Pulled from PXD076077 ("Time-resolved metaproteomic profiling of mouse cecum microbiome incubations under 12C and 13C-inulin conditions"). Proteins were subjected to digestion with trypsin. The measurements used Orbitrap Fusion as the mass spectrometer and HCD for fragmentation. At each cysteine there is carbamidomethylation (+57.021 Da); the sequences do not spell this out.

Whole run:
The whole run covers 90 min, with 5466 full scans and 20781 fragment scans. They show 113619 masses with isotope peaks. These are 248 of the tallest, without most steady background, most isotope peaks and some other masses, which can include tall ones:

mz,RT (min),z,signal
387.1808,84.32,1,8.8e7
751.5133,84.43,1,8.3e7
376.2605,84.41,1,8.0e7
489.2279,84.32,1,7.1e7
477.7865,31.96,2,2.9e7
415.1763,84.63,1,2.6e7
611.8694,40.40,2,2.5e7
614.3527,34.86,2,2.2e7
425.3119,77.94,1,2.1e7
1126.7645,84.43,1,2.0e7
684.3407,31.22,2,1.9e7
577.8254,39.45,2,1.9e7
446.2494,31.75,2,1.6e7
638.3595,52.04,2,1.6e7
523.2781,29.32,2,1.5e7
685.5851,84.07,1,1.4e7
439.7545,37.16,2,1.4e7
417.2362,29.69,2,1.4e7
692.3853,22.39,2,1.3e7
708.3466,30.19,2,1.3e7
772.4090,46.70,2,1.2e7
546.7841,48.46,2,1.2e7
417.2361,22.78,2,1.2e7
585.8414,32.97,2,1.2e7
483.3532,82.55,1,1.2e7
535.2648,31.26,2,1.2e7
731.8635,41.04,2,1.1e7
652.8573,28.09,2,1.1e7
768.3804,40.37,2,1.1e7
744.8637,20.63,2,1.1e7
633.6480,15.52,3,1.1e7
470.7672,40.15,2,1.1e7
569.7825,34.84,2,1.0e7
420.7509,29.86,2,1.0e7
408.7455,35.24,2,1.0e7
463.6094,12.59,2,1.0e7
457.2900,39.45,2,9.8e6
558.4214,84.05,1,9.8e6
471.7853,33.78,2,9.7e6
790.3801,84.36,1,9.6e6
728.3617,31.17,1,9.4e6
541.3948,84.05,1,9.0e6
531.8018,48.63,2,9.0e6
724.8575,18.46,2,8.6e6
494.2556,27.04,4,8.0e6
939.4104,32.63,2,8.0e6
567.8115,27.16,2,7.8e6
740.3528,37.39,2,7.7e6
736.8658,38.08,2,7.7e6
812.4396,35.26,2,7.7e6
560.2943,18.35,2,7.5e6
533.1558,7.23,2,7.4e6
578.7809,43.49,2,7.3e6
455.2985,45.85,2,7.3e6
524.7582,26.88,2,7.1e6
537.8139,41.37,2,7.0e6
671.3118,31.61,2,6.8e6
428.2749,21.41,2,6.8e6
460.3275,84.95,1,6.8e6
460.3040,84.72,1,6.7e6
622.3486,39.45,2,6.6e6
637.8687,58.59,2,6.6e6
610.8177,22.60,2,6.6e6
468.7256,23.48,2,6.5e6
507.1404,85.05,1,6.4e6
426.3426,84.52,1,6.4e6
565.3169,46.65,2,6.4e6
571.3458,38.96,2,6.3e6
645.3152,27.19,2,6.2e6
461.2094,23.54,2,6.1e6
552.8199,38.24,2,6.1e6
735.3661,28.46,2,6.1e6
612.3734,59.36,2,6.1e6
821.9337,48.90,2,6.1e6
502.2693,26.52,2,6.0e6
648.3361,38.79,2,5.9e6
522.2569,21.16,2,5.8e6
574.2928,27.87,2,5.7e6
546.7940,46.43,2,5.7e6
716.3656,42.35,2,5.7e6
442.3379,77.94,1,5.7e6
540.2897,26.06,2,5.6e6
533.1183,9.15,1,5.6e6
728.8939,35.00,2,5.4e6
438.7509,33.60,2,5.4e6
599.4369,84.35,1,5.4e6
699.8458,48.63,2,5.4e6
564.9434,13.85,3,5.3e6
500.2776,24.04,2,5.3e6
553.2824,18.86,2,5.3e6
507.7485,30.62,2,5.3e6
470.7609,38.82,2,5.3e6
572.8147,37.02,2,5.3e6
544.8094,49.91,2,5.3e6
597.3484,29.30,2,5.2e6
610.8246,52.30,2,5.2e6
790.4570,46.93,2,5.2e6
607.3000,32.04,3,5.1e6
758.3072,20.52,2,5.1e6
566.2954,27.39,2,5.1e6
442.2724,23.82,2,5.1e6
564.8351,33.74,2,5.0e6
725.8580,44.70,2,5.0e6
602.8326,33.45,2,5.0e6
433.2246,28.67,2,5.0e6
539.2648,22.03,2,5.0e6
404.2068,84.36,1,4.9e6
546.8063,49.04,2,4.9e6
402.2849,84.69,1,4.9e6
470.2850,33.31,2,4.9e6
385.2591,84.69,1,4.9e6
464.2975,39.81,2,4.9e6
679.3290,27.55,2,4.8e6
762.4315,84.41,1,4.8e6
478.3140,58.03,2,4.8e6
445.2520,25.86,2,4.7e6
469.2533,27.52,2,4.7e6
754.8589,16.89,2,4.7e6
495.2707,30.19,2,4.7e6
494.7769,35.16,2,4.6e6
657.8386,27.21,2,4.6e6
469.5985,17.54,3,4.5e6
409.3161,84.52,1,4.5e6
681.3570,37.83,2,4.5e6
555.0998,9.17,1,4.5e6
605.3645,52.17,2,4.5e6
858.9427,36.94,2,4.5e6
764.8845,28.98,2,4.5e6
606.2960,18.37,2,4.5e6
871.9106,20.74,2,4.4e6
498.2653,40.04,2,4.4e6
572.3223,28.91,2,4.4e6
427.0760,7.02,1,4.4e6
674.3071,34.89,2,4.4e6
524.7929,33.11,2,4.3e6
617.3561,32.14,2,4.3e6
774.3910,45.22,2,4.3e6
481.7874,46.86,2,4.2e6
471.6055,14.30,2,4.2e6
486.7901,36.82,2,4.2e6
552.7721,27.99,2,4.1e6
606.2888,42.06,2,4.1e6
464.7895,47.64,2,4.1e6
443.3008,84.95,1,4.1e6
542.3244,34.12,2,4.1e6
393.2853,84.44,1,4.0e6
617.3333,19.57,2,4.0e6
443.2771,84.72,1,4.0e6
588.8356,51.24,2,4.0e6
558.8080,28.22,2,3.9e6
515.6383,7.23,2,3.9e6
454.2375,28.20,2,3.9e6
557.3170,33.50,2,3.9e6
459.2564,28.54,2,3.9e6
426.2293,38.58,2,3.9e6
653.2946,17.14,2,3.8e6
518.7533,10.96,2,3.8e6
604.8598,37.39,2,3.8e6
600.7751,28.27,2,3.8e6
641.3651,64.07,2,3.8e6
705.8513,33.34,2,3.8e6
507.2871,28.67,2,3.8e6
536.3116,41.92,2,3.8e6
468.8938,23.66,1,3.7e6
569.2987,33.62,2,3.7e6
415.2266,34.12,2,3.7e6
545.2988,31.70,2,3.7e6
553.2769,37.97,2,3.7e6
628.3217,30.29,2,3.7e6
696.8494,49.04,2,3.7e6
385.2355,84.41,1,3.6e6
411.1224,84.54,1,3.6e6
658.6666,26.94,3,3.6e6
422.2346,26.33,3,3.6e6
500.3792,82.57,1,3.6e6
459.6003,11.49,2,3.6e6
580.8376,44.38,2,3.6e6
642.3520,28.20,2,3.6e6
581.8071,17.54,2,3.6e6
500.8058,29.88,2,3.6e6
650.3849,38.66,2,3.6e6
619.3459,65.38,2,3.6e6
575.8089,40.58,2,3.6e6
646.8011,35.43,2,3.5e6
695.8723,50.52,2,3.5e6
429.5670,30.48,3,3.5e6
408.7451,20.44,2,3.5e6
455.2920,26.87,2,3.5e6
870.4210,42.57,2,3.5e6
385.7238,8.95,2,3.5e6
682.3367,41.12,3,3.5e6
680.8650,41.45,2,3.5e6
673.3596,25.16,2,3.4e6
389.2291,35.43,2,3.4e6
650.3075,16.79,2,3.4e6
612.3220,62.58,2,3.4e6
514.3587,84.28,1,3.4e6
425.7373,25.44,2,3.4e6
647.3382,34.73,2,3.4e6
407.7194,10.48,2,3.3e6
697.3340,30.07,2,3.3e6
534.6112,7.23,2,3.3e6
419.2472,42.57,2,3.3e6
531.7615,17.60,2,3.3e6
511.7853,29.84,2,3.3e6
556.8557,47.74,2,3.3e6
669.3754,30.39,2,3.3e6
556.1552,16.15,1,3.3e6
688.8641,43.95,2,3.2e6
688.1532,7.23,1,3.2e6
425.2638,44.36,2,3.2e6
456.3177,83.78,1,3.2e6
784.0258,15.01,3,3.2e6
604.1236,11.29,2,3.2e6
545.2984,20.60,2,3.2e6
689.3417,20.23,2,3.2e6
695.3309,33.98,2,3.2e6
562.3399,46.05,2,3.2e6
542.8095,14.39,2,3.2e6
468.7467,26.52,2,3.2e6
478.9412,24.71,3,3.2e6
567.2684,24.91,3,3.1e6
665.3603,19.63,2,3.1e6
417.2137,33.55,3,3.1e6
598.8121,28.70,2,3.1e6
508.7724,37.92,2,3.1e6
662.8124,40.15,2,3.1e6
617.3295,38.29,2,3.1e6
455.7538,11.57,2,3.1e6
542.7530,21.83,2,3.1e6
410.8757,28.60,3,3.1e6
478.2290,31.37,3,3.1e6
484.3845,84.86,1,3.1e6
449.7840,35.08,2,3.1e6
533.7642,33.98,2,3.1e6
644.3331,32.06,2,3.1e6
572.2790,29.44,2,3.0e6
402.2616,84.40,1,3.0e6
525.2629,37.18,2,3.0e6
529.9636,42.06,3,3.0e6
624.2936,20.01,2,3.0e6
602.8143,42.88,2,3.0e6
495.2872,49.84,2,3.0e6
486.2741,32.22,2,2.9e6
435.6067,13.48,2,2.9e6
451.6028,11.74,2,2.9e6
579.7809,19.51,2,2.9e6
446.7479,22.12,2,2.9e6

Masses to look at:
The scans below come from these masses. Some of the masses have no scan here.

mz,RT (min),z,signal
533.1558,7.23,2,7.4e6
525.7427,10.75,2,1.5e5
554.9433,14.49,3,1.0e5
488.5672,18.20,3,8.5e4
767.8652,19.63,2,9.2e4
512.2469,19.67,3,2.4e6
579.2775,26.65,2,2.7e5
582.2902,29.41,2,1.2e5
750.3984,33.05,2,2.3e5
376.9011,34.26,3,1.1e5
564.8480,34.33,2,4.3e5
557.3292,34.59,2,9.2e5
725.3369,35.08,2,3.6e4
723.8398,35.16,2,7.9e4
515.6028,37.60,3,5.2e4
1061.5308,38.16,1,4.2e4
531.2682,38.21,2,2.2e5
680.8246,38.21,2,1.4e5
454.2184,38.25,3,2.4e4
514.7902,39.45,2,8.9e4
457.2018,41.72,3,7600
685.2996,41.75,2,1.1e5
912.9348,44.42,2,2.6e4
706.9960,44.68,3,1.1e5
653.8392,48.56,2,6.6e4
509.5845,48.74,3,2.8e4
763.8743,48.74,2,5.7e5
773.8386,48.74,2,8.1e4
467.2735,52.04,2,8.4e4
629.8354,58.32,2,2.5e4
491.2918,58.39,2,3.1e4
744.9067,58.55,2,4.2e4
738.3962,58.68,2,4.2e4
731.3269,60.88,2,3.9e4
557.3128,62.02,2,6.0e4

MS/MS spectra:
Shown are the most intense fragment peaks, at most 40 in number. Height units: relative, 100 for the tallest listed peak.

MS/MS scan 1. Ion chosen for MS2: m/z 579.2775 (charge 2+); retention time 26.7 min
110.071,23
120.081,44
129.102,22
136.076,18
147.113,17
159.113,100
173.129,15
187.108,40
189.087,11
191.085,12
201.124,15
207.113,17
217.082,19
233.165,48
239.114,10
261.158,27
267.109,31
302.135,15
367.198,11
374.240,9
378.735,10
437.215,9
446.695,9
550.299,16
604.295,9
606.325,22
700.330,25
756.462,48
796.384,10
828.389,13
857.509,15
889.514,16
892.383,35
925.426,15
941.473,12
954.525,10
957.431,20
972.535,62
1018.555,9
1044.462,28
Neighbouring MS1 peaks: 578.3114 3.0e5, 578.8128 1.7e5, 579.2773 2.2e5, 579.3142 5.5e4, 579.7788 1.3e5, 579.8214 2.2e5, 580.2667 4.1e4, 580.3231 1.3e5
Candidate: LSEQGFEGYK
Posterior probability: 99%
Other contenders: none close
Labelled peaks:
ion	m/z
y1 +K	147.11
y3 +GY	367.20
y6 +GFE	700.33
y7 +Q	828.39
y8 +E	957.43
y9 +S	1044.46
b2 +LS	201.12
y1-H2O	129.10
a2	173.13
imm F	120.08
imm Y	136.08
Another precursor seems to contribute: SVDTPLQTGIK [z=2] - b2 187.11, b3 302.14, y7 756.46, y8 857.51, y9 972.54

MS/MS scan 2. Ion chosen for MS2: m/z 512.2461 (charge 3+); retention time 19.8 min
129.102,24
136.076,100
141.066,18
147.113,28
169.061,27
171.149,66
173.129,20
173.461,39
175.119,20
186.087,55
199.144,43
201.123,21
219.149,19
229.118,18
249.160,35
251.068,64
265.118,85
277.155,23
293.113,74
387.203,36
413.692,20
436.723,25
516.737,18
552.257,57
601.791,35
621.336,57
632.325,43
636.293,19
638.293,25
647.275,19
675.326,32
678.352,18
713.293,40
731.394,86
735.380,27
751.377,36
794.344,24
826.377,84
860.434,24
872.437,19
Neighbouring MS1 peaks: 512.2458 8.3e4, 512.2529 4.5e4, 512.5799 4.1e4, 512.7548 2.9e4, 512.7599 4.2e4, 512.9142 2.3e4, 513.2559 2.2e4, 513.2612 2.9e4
Candidate: ANFVACHNPSYVR
Posterior probability: 99%
Other contenders: none close
Labelled peaks:
ion	m/z
y1 +R	175.12
y5	621.34
y6 +N	735.38
y7 +H	872.44
y7++	436.72
y8++ +C	516.74
y9++ +A	552.26
y10++ +V	601.79
y11++ +F	675.33
b2 +AN	186.09
b2-NH3	169.06
imm Y	136.08

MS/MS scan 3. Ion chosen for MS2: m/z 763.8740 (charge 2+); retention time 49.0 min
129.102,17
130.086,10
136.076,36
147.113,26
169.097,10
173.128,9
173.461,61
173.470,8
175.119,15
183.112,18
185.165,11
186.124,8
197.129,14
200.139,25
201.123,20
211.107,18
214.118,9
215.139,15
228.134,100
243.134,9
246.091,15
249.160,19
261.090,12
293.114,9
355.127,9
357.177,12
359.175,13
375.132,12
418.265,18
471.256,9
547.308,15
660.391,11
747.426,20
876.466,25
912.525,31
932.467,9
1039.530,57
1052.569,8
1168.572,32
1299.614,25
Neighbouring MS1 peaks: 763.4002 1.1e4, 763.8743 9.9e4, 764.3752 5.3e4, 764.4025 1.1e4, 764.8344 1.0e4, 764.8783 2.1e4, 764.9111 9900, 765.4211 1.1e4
Candidate: INMEYESIEGTIK
Posterior probability: 99%
Other contenders: none close
Labelled peaks:
ion	m/z
y1 +K	147.11
y4 +GTI	418.27
y5 +E	547.31
y6 +I	660.39
y7 +S	747.43
y8 +E	876.47
y9 +Y	1039.53
y10 +E	1168.57
y11 +M	1299.61
b2 +IN	228.13
b3 +M	359.18
y1-H2O	129.10
y1-NH3	130.09
b2-NH3	211.11
a2	200.14
SI-CO internal	173.13
SI-H2O internal	183.11
TI-H2O internal	197.13
SI internal	201.12
TI internal	215.14
IE internal	243.13
NM internal	246.09
ME internal	261.09
EY internal	293.11
NME internal	375.13
imm Y	136.08

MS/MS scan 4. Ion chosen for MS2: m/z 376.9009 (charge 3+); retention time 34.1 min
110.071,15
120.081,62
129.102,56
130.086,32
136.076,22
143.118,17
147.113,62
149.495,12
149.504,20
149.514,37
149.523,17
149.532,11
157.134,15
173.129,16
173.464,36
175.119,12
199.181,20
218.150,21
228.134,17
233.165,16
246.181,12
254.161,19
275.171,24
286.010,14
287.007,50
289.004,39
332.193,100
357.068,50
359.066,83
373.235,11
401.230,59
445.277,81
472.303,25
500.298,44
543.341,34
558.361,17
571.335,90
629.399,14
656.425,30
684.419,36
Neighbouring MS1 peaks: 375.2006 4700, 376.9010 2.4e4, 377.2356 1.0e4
Candidate: RPFVAILGGAK
Posterior probability: 99%
Other contenders: none close
Labelled peaks:
ion	m/z
y1 +K	147.11
y2 +A	218.15
y3 +G	275.17
y4 +G	332.19
y5 +L	445.28
y6 +I	558.36
y7 +A	629.40
b2 +RP	254.16
b3 +F	401.23
b4 +V	500.30
b5 +A	571.34
b6 +I	684.42
y1-H2O	129.10
y1-NH3	130.09
a3	373.24
a4	472.30
a5	543.34
a6	656.43
LGG internal	228.13
imm F	120.08

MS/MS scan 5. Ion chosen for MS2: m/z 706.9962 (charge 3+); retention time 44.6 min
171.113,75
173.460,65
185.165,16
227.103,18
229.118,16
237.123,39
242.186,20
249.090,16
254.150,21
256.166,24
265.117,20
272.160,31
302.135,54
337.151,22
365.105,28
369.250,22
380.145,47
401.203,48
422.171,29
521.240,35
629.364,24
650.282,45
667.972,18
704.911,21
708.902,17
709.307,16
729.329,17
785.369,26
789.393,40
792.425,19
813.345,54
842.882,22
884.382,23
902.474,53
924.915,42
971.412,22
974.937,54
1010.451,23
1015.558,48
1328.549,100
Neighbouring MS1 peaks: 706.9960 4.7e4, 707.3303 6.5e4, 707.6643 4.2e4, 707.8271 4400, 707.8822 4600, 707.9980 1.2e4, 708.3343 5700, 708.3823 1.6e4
Candidate: VATYDLKPEMSAYEVCDK
Posterior probability: 99%
Other contenders: none close
Labelled peaks:
ion	m/z
y3 +CDK	422.17
y4 +V	521.24
y5 +E	650.28
y6 +Y	813.35
y7 +A	884.38
y8 +S	971.41
y11 +PEM	1328.55
y13++ +LK	785.37
y14++ +D	842.88
y16++ +TY	974.94
y17++ +A	1010.45
b2 +VA	171.11
b3 +T	272.16
b3-H2O	254.15
PE internal	227.10
DL internal	229.12
TY-CO internal	237.12
LK internal	242.19
TY internal	265.12
TYD internal	380.15

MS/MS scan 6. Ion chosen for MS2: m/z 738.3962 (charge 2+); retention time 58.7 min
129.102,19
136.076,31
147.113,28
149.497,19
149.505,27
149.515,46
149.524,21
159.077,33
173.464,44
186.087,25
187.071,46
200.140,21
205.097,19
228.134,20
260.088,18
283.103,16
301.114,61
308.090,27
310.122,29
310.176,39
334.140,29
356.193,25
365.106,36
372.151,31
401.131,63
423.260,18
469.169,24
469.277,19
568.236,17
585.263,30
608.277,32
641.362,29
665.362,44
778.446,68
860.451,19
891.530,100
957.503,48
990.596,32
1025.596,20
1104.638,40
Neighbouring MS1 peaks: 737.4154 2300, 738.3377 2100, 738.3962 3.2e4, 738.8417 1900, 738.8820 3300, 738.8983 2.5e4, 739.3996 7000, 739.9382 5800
Candidate: DANANVILNQLYK
Posterior probability: 99%
Other contenders: none close
Labelled peaks:
ion	m/z
y1 +K	147.11
y2 +Y	310.18
y3 +L	423.26
y5 +NQ	665.36
y6 +L	778.45
y7 +I	891.53
y8 +V	990.60
y9 +N	1104.64
b2 +DA	187.07
b3 +N	301.11
b4 +A	372.15
b6 +NV	585.26
y1-H2O	129.10
b3-H2O	283.10
b5-NH3	469.17
b6-NH3	568.24
a2	159.08
AN internal	186.09
LN-CO internal	200.14
LN internal	228.13
LNQ internal	356.19
ILNQ internal	469.28
imm Y	136.08

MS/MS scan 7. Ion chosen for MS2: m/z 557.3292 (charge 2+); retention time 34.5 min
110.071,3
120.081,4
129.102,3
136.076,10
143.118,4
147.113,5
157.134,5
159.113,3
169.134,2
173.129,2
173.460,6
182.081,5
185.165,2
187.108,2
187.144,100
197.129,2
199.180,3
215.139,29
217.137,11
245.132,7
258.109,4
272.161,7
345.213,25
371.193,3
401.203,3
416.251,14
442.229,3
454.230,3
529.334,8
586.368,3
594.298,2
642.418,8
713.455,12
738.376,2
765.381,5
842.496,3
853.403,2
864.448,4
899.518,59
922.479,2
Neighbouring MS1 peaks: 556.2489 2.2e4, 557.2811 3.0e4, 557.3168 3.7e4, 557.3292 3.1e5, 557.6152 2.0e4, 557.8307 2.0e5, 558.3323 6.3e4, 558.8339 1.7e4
Candidate: TLGEALIAPTK
Posterior probability: 50%
Other contenders: TLGEALLAPTK - 50%
Labelled peaks for the first candidate:
ion	m/z
y1 +K	147.11
y3 +PT	345.21
y4 +A	416.25
y5 +I	529.33
y6 +L	642.42
y7 +A	713.46
y8 +E	842.50
y9 +G	899.52
b2 +TL	215.14
b3 +G	272.16
b4 +E	401.20
y1-H2O	129.10
b2-H2O	197.13
b5-H2O	454.23
a2	187.14
GEA internal	258.11
LGEA internal	371.19

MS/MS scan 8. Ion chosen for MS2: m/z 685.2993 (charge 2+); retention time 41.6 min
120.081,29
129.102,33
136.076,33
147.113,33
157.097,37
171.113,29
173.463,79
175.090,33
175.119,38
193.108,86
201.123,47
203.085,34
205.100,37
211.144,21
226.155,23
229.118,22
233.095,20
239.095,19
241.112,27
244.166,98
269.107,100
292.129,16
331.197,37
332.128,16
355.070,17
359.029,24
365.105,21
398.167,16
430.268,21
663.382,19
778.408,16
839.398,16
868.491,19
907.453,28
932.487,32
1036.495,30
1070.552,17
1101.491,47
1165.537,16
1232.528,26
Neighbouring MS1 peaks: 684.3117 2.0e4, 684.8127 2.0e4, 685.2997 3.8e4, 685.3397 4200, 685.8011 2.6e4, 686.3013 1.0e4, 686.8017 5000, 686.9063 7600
Candidate: HMFDYMDVSPK
Posterior probability: 99%
Other contenders: none close
Labelled peaks:
ion	m/z
y1 +K	147.11
y2 +P	244.17
y3 +S	331.20
y4 +V	430.27
y7 +YMD	839.40
y9 +FD	1101.49
y10 +M	1232.53
b2 +HM	269.11
y1-H2O	129.10
y2-H2O	226.16
b3-H2O	398.17
a2	241.11
imm F	120.08
imm Y	136.08

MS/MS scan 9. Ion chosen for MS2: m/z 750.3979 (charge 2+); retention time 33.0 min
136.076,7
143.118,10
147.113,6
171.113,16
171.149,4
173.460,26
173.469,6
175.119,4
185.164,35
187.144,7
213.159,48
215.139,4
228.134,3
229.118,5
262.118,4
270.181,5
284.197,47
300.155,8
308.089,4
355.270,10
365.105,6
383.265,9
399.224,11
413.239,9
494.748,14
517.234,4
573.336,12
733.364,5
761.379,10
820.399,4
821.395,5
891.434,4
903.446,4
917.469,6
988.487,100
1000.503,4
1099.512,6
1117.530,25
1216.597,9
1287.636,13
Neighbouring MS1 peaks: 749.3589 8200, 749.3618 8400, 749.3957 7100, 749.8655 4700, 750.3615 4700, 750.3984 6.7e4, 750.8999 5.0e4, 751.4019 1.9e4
Candidate: IVAVEPASCPSLTR
Posterior probability: 99%
Other contenders: none close
Labelled peaks:
ion	m/z
y1 +R	175.12
y5	573.34
y6 +C	733.36
y7 +S	820.40
y8 +A	891.43
y9 +P	988.49
y9++	494.75
y10 +E	1117.53
y11 +V	1216.60
y12 +A	1287.64
b2 +IV	213.16
b3 +A	284.20
b4 +V	383.27
y10-H2O	1099.51
a2	185.16
a4	355.27
VA-CO internal	143.12
VA internal	171.11
LT-CO internal	187.14
LT internal	215.14
VE internal	229.12
VAV internal	270.18
AVE internal	300.16
VAVE internal	399.22
y7 iso1	821.40

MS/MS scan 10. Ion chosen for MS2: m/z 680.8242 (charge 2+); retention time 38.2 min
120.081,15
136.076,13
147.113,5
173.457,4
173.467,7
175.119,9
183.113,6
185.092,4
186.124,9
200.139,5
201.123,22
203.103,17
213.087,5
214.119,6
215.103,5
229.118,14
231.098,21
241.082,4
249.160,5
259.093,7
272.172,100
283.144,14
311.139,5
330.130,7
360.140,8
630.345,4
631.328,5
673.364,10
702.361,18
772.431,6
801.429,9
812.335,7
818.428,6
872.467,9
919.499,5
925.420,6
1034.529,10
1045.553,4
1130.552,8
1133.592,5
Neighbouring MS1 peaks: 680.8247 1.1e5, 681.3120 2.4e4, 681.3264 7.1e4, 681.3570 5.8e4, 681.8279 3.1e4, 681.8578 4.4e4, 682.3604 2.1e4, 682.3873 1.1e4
Candidate: TEEEAVAMIDPR
Posterior probability: 99%
Other contenders: none close
Labelled peaks:
ion	m/z
y1 +R	175.12
y2 +P	272.17
y5 +MID	631.33
y6 +A	702.36
y7 +V	801.43
y8 +A	872.47
y10 +EE	1130.55
b2 +TE	231.10
b3 +E	360.14
b2-H2O	213.09
a2	203.10
ID-CO internal	201.12
ID internal	229.12
EE-H2O internal	241.08
EE internal	259.09
EEA internal	330.13

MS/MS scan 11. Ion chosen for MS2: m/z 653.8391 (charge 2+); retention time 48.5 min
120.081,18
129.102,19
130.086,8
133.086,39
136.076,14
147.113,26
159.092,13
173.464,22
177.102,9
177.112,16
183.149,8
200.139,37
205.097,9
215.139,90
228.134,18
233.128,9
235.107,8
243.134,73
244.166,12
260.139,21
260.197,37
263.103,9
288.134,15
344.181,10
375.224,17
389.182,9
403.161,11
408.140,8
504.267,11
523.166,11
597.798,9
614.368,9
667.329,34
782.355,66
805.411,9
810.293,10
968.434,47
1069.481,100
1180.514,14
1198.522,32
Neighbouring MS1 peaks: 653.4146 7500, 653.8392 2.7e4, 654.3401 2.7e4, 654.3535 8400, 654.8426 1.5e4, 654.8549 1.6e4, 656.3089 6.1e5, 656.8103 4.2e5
Candidate: IPYQVIAEMDK
Posterior probability: 60%
Other contenders: none close
Labelled peaks:
ion	m/z
y1 +K	147.11
y7	805.41
y1-H2O	129.10
y1-NH3	130.09
y5-H2O++	288.13
a2	183.15
imm Y	136.08

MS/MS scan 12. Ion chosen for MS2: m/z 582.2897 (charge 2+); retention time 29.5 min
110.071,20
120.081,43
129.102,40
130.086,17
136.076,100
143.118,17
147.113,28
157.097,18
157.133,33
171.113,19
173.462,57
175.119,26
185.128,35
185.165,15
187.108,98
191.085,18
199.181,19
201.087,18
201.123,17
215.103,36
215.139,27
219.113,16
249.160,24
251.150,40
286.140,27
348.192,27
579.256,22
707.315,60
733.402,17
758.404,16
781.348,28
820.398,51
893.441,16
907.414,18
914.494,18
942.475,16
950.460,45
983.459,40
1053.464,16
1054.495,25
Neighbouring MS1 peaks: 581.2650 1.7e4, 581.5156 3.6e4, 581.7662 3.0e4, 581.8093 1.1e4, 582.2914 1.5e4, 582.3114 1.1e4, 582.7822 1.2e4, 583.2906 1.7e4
Candidate: not identified

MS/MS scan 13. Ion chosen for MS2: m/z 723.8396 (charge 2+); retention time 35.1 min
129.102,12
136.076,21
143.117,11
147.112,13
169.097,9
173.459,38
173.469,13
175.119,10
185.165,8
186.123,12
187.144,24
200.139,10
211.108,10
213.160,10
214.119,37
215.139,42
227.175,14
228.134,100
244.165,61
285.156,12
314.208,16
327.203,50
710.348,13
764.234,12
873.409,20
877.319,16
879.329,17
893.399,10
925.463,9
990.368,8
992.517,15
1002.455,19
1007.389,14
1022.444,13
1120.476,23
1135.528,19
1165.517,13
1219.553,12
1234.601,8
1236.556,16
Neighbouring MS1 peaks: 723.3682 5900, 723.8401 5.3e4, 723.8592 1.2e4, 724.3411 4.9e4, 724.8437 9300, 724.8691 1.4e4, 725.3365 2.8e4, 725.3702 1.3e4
Candidate: INVLQNCMDDPK
Posterior probability: 99%
Other contenders: none close
Labelled peaks:
ion	m/z
y1 +K	147.11
y2 +P	244.17
y7	879.33
y8 +Q	1007.39
y9 +L	1120.48
y10 +V	1219.55
b2 +IN	228.13
b3 +V	327.20
y1-H2O	129.10
y8-NH3	990.37
b2-NH3	211.11
a2	200.14
VL-CO internal	185.17
NV-CO internal	186.12
VL internal	213.16
NV internal	214.12

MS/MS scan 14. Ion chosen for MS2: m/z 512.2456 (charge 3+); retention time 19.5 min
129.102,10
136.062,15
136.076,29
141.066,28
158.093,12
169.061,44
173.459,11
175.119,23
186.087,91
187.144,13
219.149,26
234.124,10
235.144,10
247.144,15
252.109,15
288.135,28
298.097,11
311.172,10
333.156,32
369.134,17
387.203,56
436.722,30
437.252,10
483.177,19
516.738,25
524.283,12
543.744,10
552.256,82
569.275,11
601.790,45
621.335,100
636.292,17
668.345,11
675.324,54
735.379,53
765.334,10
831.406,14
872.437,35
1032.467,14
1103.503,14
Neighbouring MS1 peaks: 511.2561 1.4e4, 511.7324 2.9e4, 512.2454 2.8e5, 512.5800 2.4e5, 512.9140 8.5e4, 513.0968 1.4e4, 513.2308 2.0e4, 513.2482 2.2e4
Same precursor as scan 2 and at about the same time. Recurring here: that scan's y5, y6, y7, y7++, y8++, y9++, y10++ and y11++.
Candidate: ANFVACHNPSYVR
Posterior probability: 99%
Other contenders: none close
Labelled peaks:
ion	m/z
y1 +R	175.12
y3 +YV	437.25
y4 +S	524.28
y5 +P	621.34
y5++	311.17
y6 +N	735.38
y7 +H	872.44
y7++	436.72
y8 +C	1032.47
y8++	516.74
y9 +A	1103.50
y9++	552.26
y10++ +V	601.79
y11++ +F	675.32
b2 +AN	186.09
b3 +F	333.16
y9-NH3++	543.74
b2-NH3	169.06
a2	158.09
FV-CO internal	219.15
FV internal	247.14
HN internal	252.11
CH internal	298.10
ACH internal	369.13
ACHN internal	483.18
imm Y	136.08

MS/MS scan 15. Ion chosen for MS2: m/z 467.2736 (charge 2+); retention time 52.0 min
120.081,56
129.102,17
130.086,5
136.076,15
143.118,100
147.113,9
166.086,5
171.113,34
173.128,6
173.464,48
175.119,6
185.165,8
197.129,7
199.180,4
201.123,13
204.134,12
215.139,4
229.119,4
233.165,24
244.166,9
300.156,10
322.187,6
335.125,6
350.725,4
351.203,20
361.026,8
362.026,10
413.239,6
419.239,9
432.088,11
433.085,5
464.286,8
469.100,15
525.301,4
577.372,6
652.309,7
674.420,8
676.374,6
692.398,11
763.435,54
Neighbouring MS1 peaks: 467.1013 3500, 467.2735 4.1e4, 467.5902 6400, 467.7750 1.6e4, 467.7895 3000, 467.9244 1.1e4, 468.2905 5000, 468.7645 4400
Candidate: AVADLLFGK
Posterior probability: 99%
Other contenders: none close
Labelled peaks:
ion	m/z
y1 +K	147.11
y2 +G	204.13
y3 +F	351.20
y4 +L	464.29
y5 +L	577.37
y6 +D	692.40
y7 +A	763.44
b2 +AV	171.11
y1-H2O	129.10
y1-NH3	130.09
a2	143.12
DL-CO internal	201.12
DL internal	229.12
ADL internal	300.16
ADLL internal	413.24
imm F	120.08

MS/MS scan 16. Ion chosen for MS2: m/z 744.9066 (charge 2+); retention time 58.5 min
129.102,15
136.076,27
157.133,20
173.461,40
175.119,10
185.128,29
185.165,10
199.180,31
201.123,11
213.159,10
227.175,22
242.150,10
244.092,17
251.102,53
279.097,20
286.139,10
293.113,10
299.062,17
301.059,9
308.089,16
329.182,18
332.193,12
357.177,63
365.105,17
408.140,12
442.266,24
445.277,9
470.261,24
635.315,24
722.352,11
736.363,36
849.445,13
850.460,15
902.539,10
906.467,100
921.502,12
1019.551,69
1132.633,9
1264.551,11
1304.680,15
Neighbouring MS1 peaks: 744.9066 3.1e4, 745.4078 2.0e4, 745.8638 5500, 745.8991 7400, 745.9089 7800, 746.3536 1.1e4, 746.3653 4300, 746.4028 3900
Candidate: IAGDILGITPEAYR
Posterior probability: 99%
Other contenders: none close
Labelled peaks:
ion	m/z
y1 +R	175.12
y5	635.32
y6 +T	736.36
y7 +I	849.45
y8 +G	906.47
y9 +L	1019.55
y10 +I	1132.63
y12 +GD	1304.68
b2 +IA	185.13
b3 +G	242.15
b4 +D	357.18
b5 +I	470.26
a2	157.13
a4	329.18
a5	442.27
IL-CO internal	199.18
IL internal	227.18
AGD internal	244.09
GDI internal	286.14
imm Y	136.08

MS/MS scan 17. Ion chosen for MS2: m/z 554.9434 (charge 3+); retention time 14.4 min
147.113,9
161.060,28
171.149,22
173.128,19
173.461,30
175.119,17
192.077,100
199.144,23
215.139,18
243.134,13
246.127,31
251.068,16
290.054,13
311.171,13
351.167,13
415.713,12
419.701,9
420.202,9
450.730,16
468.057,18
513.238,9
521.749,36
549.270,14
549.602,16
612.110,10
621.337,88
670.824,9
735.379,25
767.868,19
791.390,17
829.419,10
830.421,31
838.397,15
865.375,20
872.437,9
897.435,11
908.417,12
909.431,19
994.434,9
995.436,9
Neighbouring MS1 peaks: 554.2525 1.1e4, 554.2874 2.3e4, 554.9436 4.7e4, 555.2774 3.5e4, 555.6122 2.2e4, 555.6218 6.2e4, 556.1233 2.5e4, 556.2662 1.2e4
Relative to scan 2, the neutral mass is about 128.09 Da heavier. Recurring here: scan 2's y1, y5, y6 and y7.
Candidate: KANFVACHNPSYVR
Posterior probability: 90%
Other contenders: none close
Labelled peaks:
ion	m/z
y1 +R	175.12
y5	621.34
y5++	311.17
y6 +N	735.38
y7 +H	872.44
y13++	767.87
b7	791.39
b9++ +HN	521.75
b9-NH3++	513.24
parent-NH3+++	549.27
parent-NH3+++ iso1	549.60

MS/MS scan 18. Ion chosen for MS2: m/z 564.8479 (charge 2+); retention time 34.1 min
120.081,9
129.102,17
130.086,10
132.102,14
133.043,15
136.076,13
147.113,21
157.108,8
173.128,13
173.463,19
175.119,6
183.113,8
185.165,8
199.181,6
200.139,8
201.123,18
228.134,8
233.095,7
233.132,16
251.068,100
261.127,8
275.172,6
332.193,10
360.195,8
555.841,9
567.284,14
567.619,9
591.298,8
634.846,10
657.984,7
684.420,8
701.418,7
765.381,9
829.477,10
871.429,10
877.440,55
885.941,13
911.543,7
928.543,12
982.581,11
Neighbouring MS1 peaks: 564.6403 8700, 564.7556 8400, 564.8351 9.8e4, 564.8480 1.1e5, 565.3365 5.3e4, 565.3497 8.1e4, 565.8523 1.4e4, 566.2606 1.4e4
Same neutral mass as scan 4, in a different charge state and at about the same time. Shared peaks include scan 4's b6, y1, y3 and y4.
Candidate: RPFVAILGGAK
Posterior probability: 99%
Other contenders: none close
Labelled peaks:
ion	m/z
y1 +K	147.11
y3 +GA	275.17
y4 +G	332.19
b6	684.42
b9 +LGG	911.54
b10 +A	982.58
y1-H2O	129.10
y1-NH3	130.09
y2-H2O	200.14
y2-NH3	201.12
parent-H2O++	555.84
imm F	120.08

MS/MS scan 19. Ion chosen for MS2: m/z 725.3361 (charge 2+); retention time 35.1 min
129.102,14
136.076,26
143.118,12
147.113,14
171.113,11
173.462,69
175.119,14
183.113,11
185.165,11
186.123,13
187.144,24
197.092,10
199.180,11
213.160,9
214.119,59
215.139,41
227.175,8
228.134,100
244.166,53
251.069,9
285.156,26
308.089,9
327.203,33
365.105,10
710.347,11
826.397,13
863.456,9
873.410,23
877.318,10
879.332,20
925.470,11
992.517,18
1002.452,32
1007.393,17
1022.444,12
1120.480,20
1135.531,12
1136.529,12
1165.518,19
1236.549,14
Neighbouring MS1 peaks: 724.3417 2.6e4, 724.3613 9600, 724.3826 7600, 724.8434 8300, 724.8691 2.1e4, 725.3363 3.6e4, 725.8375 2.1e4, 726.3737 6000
Candidate: INVLQNCMDDPK as its M+3 isotope
Posterior probability: 85%
Other contenders: none close
Labelled peaks:
ion	m/z
y1 +K	147.11
y2 +P	244.17
y7	879.33
y8 +Q	1007.39
y9 +L	1120.48
b2 +IN	228.13
b3 +V	327.20
y1-H2O	129.10

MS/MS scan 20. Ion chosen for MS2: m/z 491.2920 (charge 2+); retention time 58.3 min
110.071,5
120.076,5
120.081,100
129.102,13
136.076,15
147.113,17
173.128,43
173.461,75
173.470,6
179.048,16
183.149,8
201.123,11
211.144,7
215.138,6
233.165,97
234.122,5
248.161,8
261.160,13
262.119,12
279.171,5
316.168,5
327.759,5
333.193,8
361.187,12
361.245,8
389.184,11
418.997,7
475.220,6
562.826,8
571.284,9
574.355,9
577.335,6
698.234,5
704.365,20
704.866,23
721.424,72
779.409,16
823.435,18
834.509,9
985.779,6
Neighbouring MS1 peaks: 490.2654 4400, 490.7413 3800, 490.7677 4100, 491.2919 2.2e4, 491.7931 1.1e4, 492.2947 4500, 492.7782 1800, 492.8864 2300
Candidate: FIFNVLTK
Posterior probability: 99%
Other contenders: none close
Labelled peaks:
ion	m/z
y1 +K	147.11
y2 +T	248.16
y3 +L	361.25
y5 +NV	574.36
y6 +F	721.42
y7 +I	834.51
b2 +FI	261.16
y1-H2O	129.10
y5-NH3++	279.17
a2	233.17
LT internal	215.14
FN-CO internal	234.12
FN internal	262.12
FNV internal	361.19
imm F	120.08

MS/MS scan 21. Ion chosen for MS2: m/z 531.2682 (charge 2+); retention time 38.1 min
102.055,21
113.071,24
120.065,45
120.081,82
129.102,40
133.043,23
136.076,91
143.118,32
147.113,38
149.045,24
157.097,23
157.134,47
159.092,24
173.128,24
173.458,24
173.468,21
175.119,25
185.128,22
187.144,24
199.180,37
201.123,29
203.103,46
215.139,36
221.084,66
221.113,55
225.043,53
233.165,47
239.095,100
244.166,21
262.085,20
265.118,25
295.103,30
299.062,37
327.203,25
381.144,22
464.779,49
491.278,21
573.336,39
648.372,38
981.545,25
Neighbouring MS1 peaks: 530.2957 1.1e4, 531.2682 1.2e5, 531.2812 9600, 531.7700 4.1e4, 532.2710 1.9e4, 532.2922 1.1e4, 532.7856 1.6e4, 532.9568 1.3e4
Candidate: VGIGPGSICTT
Posterior probability: 99%
Other contenders: none close
Labelled peaks:
ion	m/z
y1 +T	120.07
y2 +T	221.11
y3 +C	381.14
b2 +VG	157.10
b4 +IG	327.20
y1-H2O	102.06
y2-H2O	203.10
a2	129.10
imm C(cam)	133.04

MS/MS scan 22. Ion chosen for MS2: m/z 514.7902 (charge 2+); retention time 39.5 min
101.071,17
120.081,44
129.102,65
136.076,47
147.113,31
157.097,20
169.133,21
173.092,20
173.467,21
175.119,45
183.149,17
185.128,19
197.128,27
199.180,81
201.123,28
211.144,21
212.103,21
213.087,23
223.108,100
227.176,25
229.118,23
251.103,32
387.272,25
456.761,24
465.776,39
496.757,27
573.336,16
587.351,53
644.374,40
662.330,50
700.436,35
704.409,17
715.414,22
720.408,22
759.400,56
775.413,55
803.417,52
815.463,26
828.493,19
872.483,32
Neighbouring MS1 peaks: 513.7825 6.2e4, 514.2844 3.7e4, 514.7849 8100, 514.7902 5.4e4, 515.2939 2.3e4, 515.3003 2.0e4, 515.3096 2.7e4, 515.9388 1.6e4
Candidate: GVIDADALVR
Posterior probability: 99%
Other contenders: none close
Labelled peaks:
ion	m/z
y1 +R	175.12
y3 +LV	387.27
y5 +DA	573.34
y6 +A	644.37
y7 +D	759.40
y8 +I	872.48
b2 +GV	157.10
a2	129.10

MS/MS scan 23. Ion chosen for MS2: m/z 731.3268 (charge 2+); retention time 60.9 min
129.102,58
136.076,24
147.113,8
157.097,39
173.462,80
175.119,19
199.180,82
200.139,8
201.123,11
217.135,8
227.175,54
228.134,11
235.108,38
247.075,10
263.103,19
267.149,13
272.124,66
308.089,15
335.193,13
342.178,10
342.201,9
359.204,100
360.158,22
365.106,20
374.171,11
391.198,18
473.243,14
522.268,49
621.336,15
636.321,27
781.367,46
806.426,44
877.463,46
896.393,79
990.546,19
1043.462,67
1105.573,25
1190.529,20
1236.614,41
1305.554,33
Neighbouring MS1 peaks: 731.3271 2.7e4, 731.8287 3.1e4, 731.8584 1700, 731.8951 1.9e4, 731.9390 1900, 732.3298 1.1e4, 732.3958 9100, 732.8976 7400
Candidate: GVDFFDCVYPSR
Posterior probability: 99%
Other contenders: none close
Labelled peaks:
ion	m/z
y1 +R	175.12
y3 +PS	359.20
y4 +Y	522.27
y5 +V	621.34
y6 +C	781.37
y7 +D	896.39
y8 +F	1043.46
y9 +F	1190.53
y10 +D	1305.55
b2 +GV	157.10
b3 +D	272.12
y3-NH3	342.18
a2	129.10
DF-CO internal	235.11
DF internal	263.10
imm Y	136.08
Another precursor seems to contribute: IIMDLAGISDVTSK [z=2] - y1 147.11, b2 227.18, y3 335.19, b4 473.24, y6 636.32, y8 806.43, y9 877.46, y10 990.55, y11 1105.57, y12 1236.61

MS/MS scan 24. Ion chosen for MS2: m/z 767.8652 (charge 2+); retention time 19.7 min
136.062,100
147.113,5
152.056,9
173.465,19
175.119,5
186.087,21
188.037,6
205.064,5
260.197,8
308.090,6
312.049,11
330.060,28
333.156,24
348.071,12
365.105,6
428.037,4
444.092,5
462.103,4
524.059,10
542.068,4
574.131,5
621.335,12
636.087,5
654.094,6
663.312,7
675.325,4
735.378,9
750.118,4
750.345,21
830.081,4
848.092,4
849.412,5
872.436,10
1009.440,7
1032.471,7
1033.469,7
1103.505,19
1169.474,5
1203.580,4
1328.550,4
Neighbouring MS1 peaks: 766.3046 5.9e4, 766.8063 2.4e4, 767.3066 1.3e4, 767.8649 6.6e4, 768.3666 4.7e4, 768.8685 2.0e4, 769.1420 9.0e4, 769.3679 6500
Same neutral mass as scan 2, in a different charge state and at about the same time. The peaks in common include that scan's b2, y1, y5, y6, y7 and y11++.
Candidate: ANFVACHNPSYVR
Posterior probability: 99%
Other contenders: none close
Labelled peaks:
ion	m/z
y1 +R	175.12
y5	621.34
y6 +N	735.38
y7 +H	872.44
y8 +C	1032.47
y9 +A	1103.51
y11++ +FV	675.33
b2 +AN	186.09
b3 +F	333.16
y8 iso1	1033.47

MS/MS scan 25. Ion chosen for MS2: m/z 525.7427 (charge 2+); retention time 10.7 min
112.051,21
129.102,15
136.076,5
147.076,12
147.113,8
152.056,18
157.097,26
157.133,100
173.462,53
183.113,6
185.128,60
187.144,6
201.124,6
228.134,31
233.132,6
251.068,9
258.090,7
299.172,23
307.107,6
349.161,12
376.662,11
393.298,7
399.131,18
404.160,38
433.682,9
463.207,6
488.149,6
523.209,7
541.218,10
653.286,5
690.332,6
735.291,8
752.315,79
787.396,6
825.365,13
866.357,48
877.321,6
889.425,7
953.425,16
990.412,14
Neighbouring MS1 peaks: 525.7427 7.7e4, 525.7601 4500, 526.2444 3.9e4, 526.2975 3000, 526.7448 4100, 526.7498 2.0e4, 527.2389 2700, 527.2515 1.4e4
Candidate: ALNPNHPCQ
Posterior probability: 99%
Other contenders: none close
Labelled peaks:
ion	m/z
y1 +Q	147.08
y2 +C	307.11
y3 +P	404.16
y4 +H	541.22
y6 +PN	752.32
y6++	376.66
y7 +N	866.36
y7++	433.68
b2 +AL	185.13
b3 +N	299.17
y4-H2O	523.21
y6-NH3	735.29
a2	157.13
LN internal	228.13
PC internal	258.09
PNH internal	349.16
NPNH internal	463.21

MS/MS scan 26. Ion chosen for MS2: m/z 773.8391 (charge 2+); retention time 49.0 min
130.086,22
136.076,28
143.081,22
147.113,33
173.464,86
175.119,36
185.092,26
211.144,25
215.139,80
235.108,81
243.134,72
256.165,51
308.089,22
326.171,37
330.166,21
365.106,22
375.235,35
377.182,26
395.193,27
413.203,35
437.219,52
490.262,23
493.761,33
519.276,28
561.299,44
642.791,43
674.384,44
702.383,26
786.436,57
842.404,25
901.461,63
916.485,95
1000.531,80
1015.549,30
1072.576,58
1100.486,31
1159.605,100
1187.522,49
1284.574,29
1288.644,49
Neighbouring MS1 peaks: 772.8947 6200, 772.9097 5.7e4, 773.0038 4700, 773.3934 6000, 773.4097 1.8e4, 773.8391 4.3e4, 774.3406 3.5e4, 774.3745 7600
Candidate: DFPSEEAQFDAYK
Posterior probability: 90%
Other contenders: none close
Labelled peaks:
ion	m/z
y1 +K	147.11
y7	842.40
y9 +EE	1100.49
y10 +S	1187.52
y11 +P	1284.57
y11++	642.79
y1-NH3	130.09
y6-H2O++	377.18
a2	235.11
imm Y	136.08
Another precursor seems to contribute: AALESGVNQLADTVR [z=2] - b2 143.08, y1 175.12, b3 256.17, y3 375.24, y4 490.26, y5 561.30, y6 674.38, y8 916.49, y9 1015.55, y10 1072.58, y11 1159.61, y12 1288.64

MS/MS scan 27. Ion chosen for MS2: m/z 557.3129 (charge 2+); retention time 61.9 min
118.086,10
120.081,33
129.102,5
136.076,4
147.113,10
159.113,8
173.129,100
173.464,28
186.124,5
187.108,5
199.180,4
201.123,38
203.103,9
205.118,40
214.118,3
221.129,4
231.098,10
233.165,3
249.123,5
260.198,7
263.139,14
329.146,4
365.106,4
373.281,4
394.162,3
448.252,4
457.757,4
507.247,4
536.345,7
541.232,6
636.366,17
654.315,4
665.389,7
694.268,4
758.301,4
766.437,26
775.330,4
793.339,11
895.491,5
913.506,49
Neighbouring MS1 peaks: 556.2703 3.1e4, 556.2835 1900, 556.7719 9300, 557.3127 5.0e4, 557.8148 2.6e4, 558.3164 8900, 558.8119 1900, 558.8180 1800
Candidate: SLFTEYIIK
Posterior probability: 99%
Other contenders: none close
Labelled peaks:
ion	m/z
y1 +K	147.11
y2 +I	260.20
y3 +I	373.28
y4 +Y	536.35
y5 +E	665.39
y6 +T	766.44
y7 +F	913.51
b2 +SL	201.12
y1-H2O	129.10
y7-H2O	895.49
y7-H2O++	448.25
a2	173.13
TE-CO internal	203.10
FT-CO internal	221.13
TE internal	231.10
FT internal	249.12
TEY internal	394.16
TEYI internal	507.25
FTEY internal	541.23
imm F	120.08
imm Y	136.08

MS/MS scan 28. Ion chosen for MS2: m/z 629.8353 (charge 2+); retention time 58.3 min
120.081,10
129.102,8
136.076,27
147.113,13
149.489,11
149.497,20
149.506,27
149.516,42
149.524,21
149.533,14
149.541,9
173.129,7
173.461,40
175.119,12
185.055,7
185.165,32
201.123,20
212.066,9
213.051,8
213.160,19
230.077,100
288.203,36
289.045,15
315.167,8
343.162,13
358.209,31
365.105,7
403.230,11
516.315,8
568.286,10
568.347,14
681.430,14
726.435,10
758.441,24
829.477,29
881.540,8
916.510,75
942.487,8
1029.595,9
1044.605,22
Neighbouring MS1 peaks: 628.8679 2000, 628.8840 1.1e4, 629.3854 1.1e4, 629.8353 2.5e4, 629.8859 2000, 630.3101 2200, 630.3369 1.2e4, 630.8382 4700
Candidate: DNISAEIIDLR
Posterior probability: 99%
Other contenders: none close
Labelled peaks:
ion	m/z
y1 +R	175.12
y2 +L	288.20
y3 +D	403.23
y4 +I	516.32
y6 +EI	758.44
y7 +A	829.48
y8 +S	916.51
y9 +I	1029.60
b2 +DN	230.08
b3 +I	343.16
b2-H2O	212.07
b2-NH3	213.05
a3	315.17
IS-CO internal	173.13
IS internal	201.12

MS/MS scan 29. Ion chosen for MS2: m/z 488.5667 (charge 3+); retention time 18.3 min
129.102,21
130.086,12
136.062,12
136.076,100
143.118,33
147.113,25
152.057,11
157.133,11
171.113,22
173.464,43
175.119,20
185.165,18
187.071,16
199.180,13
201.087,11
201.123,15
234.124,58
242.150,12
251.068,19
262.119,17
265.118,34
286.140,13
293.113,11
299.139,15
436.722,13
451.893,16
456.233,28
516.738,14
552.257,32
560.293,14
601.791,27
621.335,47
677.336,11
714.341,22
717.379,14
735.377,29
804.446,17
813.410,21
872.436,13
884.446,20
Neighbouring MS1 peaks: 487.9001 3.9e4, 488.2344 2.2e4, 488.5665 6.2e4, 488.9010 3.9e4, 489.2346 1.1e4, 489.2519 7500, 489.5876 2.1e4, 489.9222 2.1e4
Compared with scan 14, this peptide measures about 71.04 Da lighter. The peaks in common include that scan's y1, y5, y6, y7, y7++, y8++, y9++ and y10++. Moved by the same mass: scan 14's b3 to 262.12 (b2 here).
Candidate: NFVACHNPSYVR
Posterior probability: 99%
Other contenders: none close
Labelled peaks:
ion	m/z
y1 +R	175.12
y5	621.34
y6 +N	735.38
y7 +H	872.44
y7++	436.72
y8++ +C	516.74
y9++ +A	552.26
y10++ +V	601.79
b2 +NF	262.12
a2	234.12
VA-CO internal	143.12
VA internal	171.11
imm Y	136.08

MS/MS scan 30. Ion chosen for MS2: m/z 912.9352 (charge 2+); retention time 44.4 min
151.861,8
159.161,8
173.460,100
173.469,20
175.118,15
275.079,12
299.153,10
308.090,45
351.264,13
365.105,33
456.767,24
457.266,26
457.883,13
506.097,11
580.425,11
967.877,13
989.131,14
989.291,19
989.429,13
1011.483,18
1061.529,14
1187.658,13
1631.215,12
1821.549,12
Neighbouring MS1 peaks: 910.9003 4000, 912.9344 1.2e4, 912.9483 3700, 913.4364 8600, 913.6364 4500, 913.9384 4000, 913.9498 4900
Candidate: no confident match

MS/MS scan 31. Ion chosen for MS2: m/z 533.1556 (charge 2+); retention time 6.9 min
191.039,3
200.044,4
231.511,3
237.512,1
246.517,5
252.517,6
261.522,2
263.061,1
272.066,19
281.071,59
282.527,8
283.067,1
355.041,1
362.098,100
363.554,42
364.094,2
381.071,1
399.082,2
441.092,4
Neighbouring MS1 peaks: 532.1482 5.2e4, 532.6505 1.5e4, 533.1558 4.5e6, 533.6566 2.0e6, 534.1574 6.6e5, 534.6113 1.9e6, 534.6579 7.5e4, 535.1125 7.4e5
Candidate: unassigned

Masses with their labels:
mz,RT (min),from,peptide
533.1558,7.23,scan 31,no label
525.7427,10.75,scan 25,ALNPNHPCQ
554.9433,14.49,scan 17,KANFVACHNPSYVR
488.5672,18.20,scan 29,NFVACHNPSYVR
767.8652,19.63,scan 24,ANFVACHNPSYVR
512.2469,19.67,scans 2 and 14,ANFVACHNPSYVR
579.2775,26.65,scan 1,LSEQGFEGYK
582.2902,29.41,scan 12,no label
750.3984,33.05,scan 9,IVAVEPASCPSLTR
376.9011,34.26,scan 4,RPFVAILGGAK
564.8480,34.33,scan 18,RPFVAILGGAK
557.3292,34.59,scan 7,TLGEALIAPTK (I or L uncertain)
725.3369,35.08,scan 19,INVLQNCMDDPK as its M+3 isotope
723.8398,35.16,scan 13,INVLQNCMDDPK
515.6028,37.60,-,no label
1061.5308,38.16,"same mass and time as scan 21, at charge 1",VGIGPGSICTT
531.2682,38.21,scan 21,VGIGPGSICTT
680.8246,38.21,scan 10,TEEEAVAMIDPR
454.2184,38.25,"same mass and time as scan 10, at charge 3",TEEEAVAMIDPR
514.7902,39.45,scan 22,GVIDADALVR
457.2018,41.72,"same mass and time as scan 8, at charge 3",HMFDYMDVSPK
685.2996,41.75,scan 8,HMFDYMDVSPK
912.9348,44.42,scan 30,no label
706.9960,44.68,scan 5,VATYDLKPEMSAYEVCDK
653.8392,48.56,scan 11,IPYQVIAEMDK (uncertain)
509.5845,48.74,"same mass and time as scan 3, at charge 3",INMEYESIEGTIK
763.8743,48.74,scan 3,INMEYESIEGTIK
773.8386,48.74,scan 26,DFPSEEAQFDAYK
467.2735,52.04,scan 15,AVADLLFGK
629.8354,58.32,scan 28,DNISAEIIDLR
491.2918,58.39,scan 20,FIFNVLTK
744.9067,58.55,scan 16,IAGDILGITPEAYR
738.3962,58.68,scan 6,DANANVILNQLYK
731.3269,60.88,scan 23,GVDFFDCVYPSR
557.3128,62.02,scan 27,SLFTEYIIK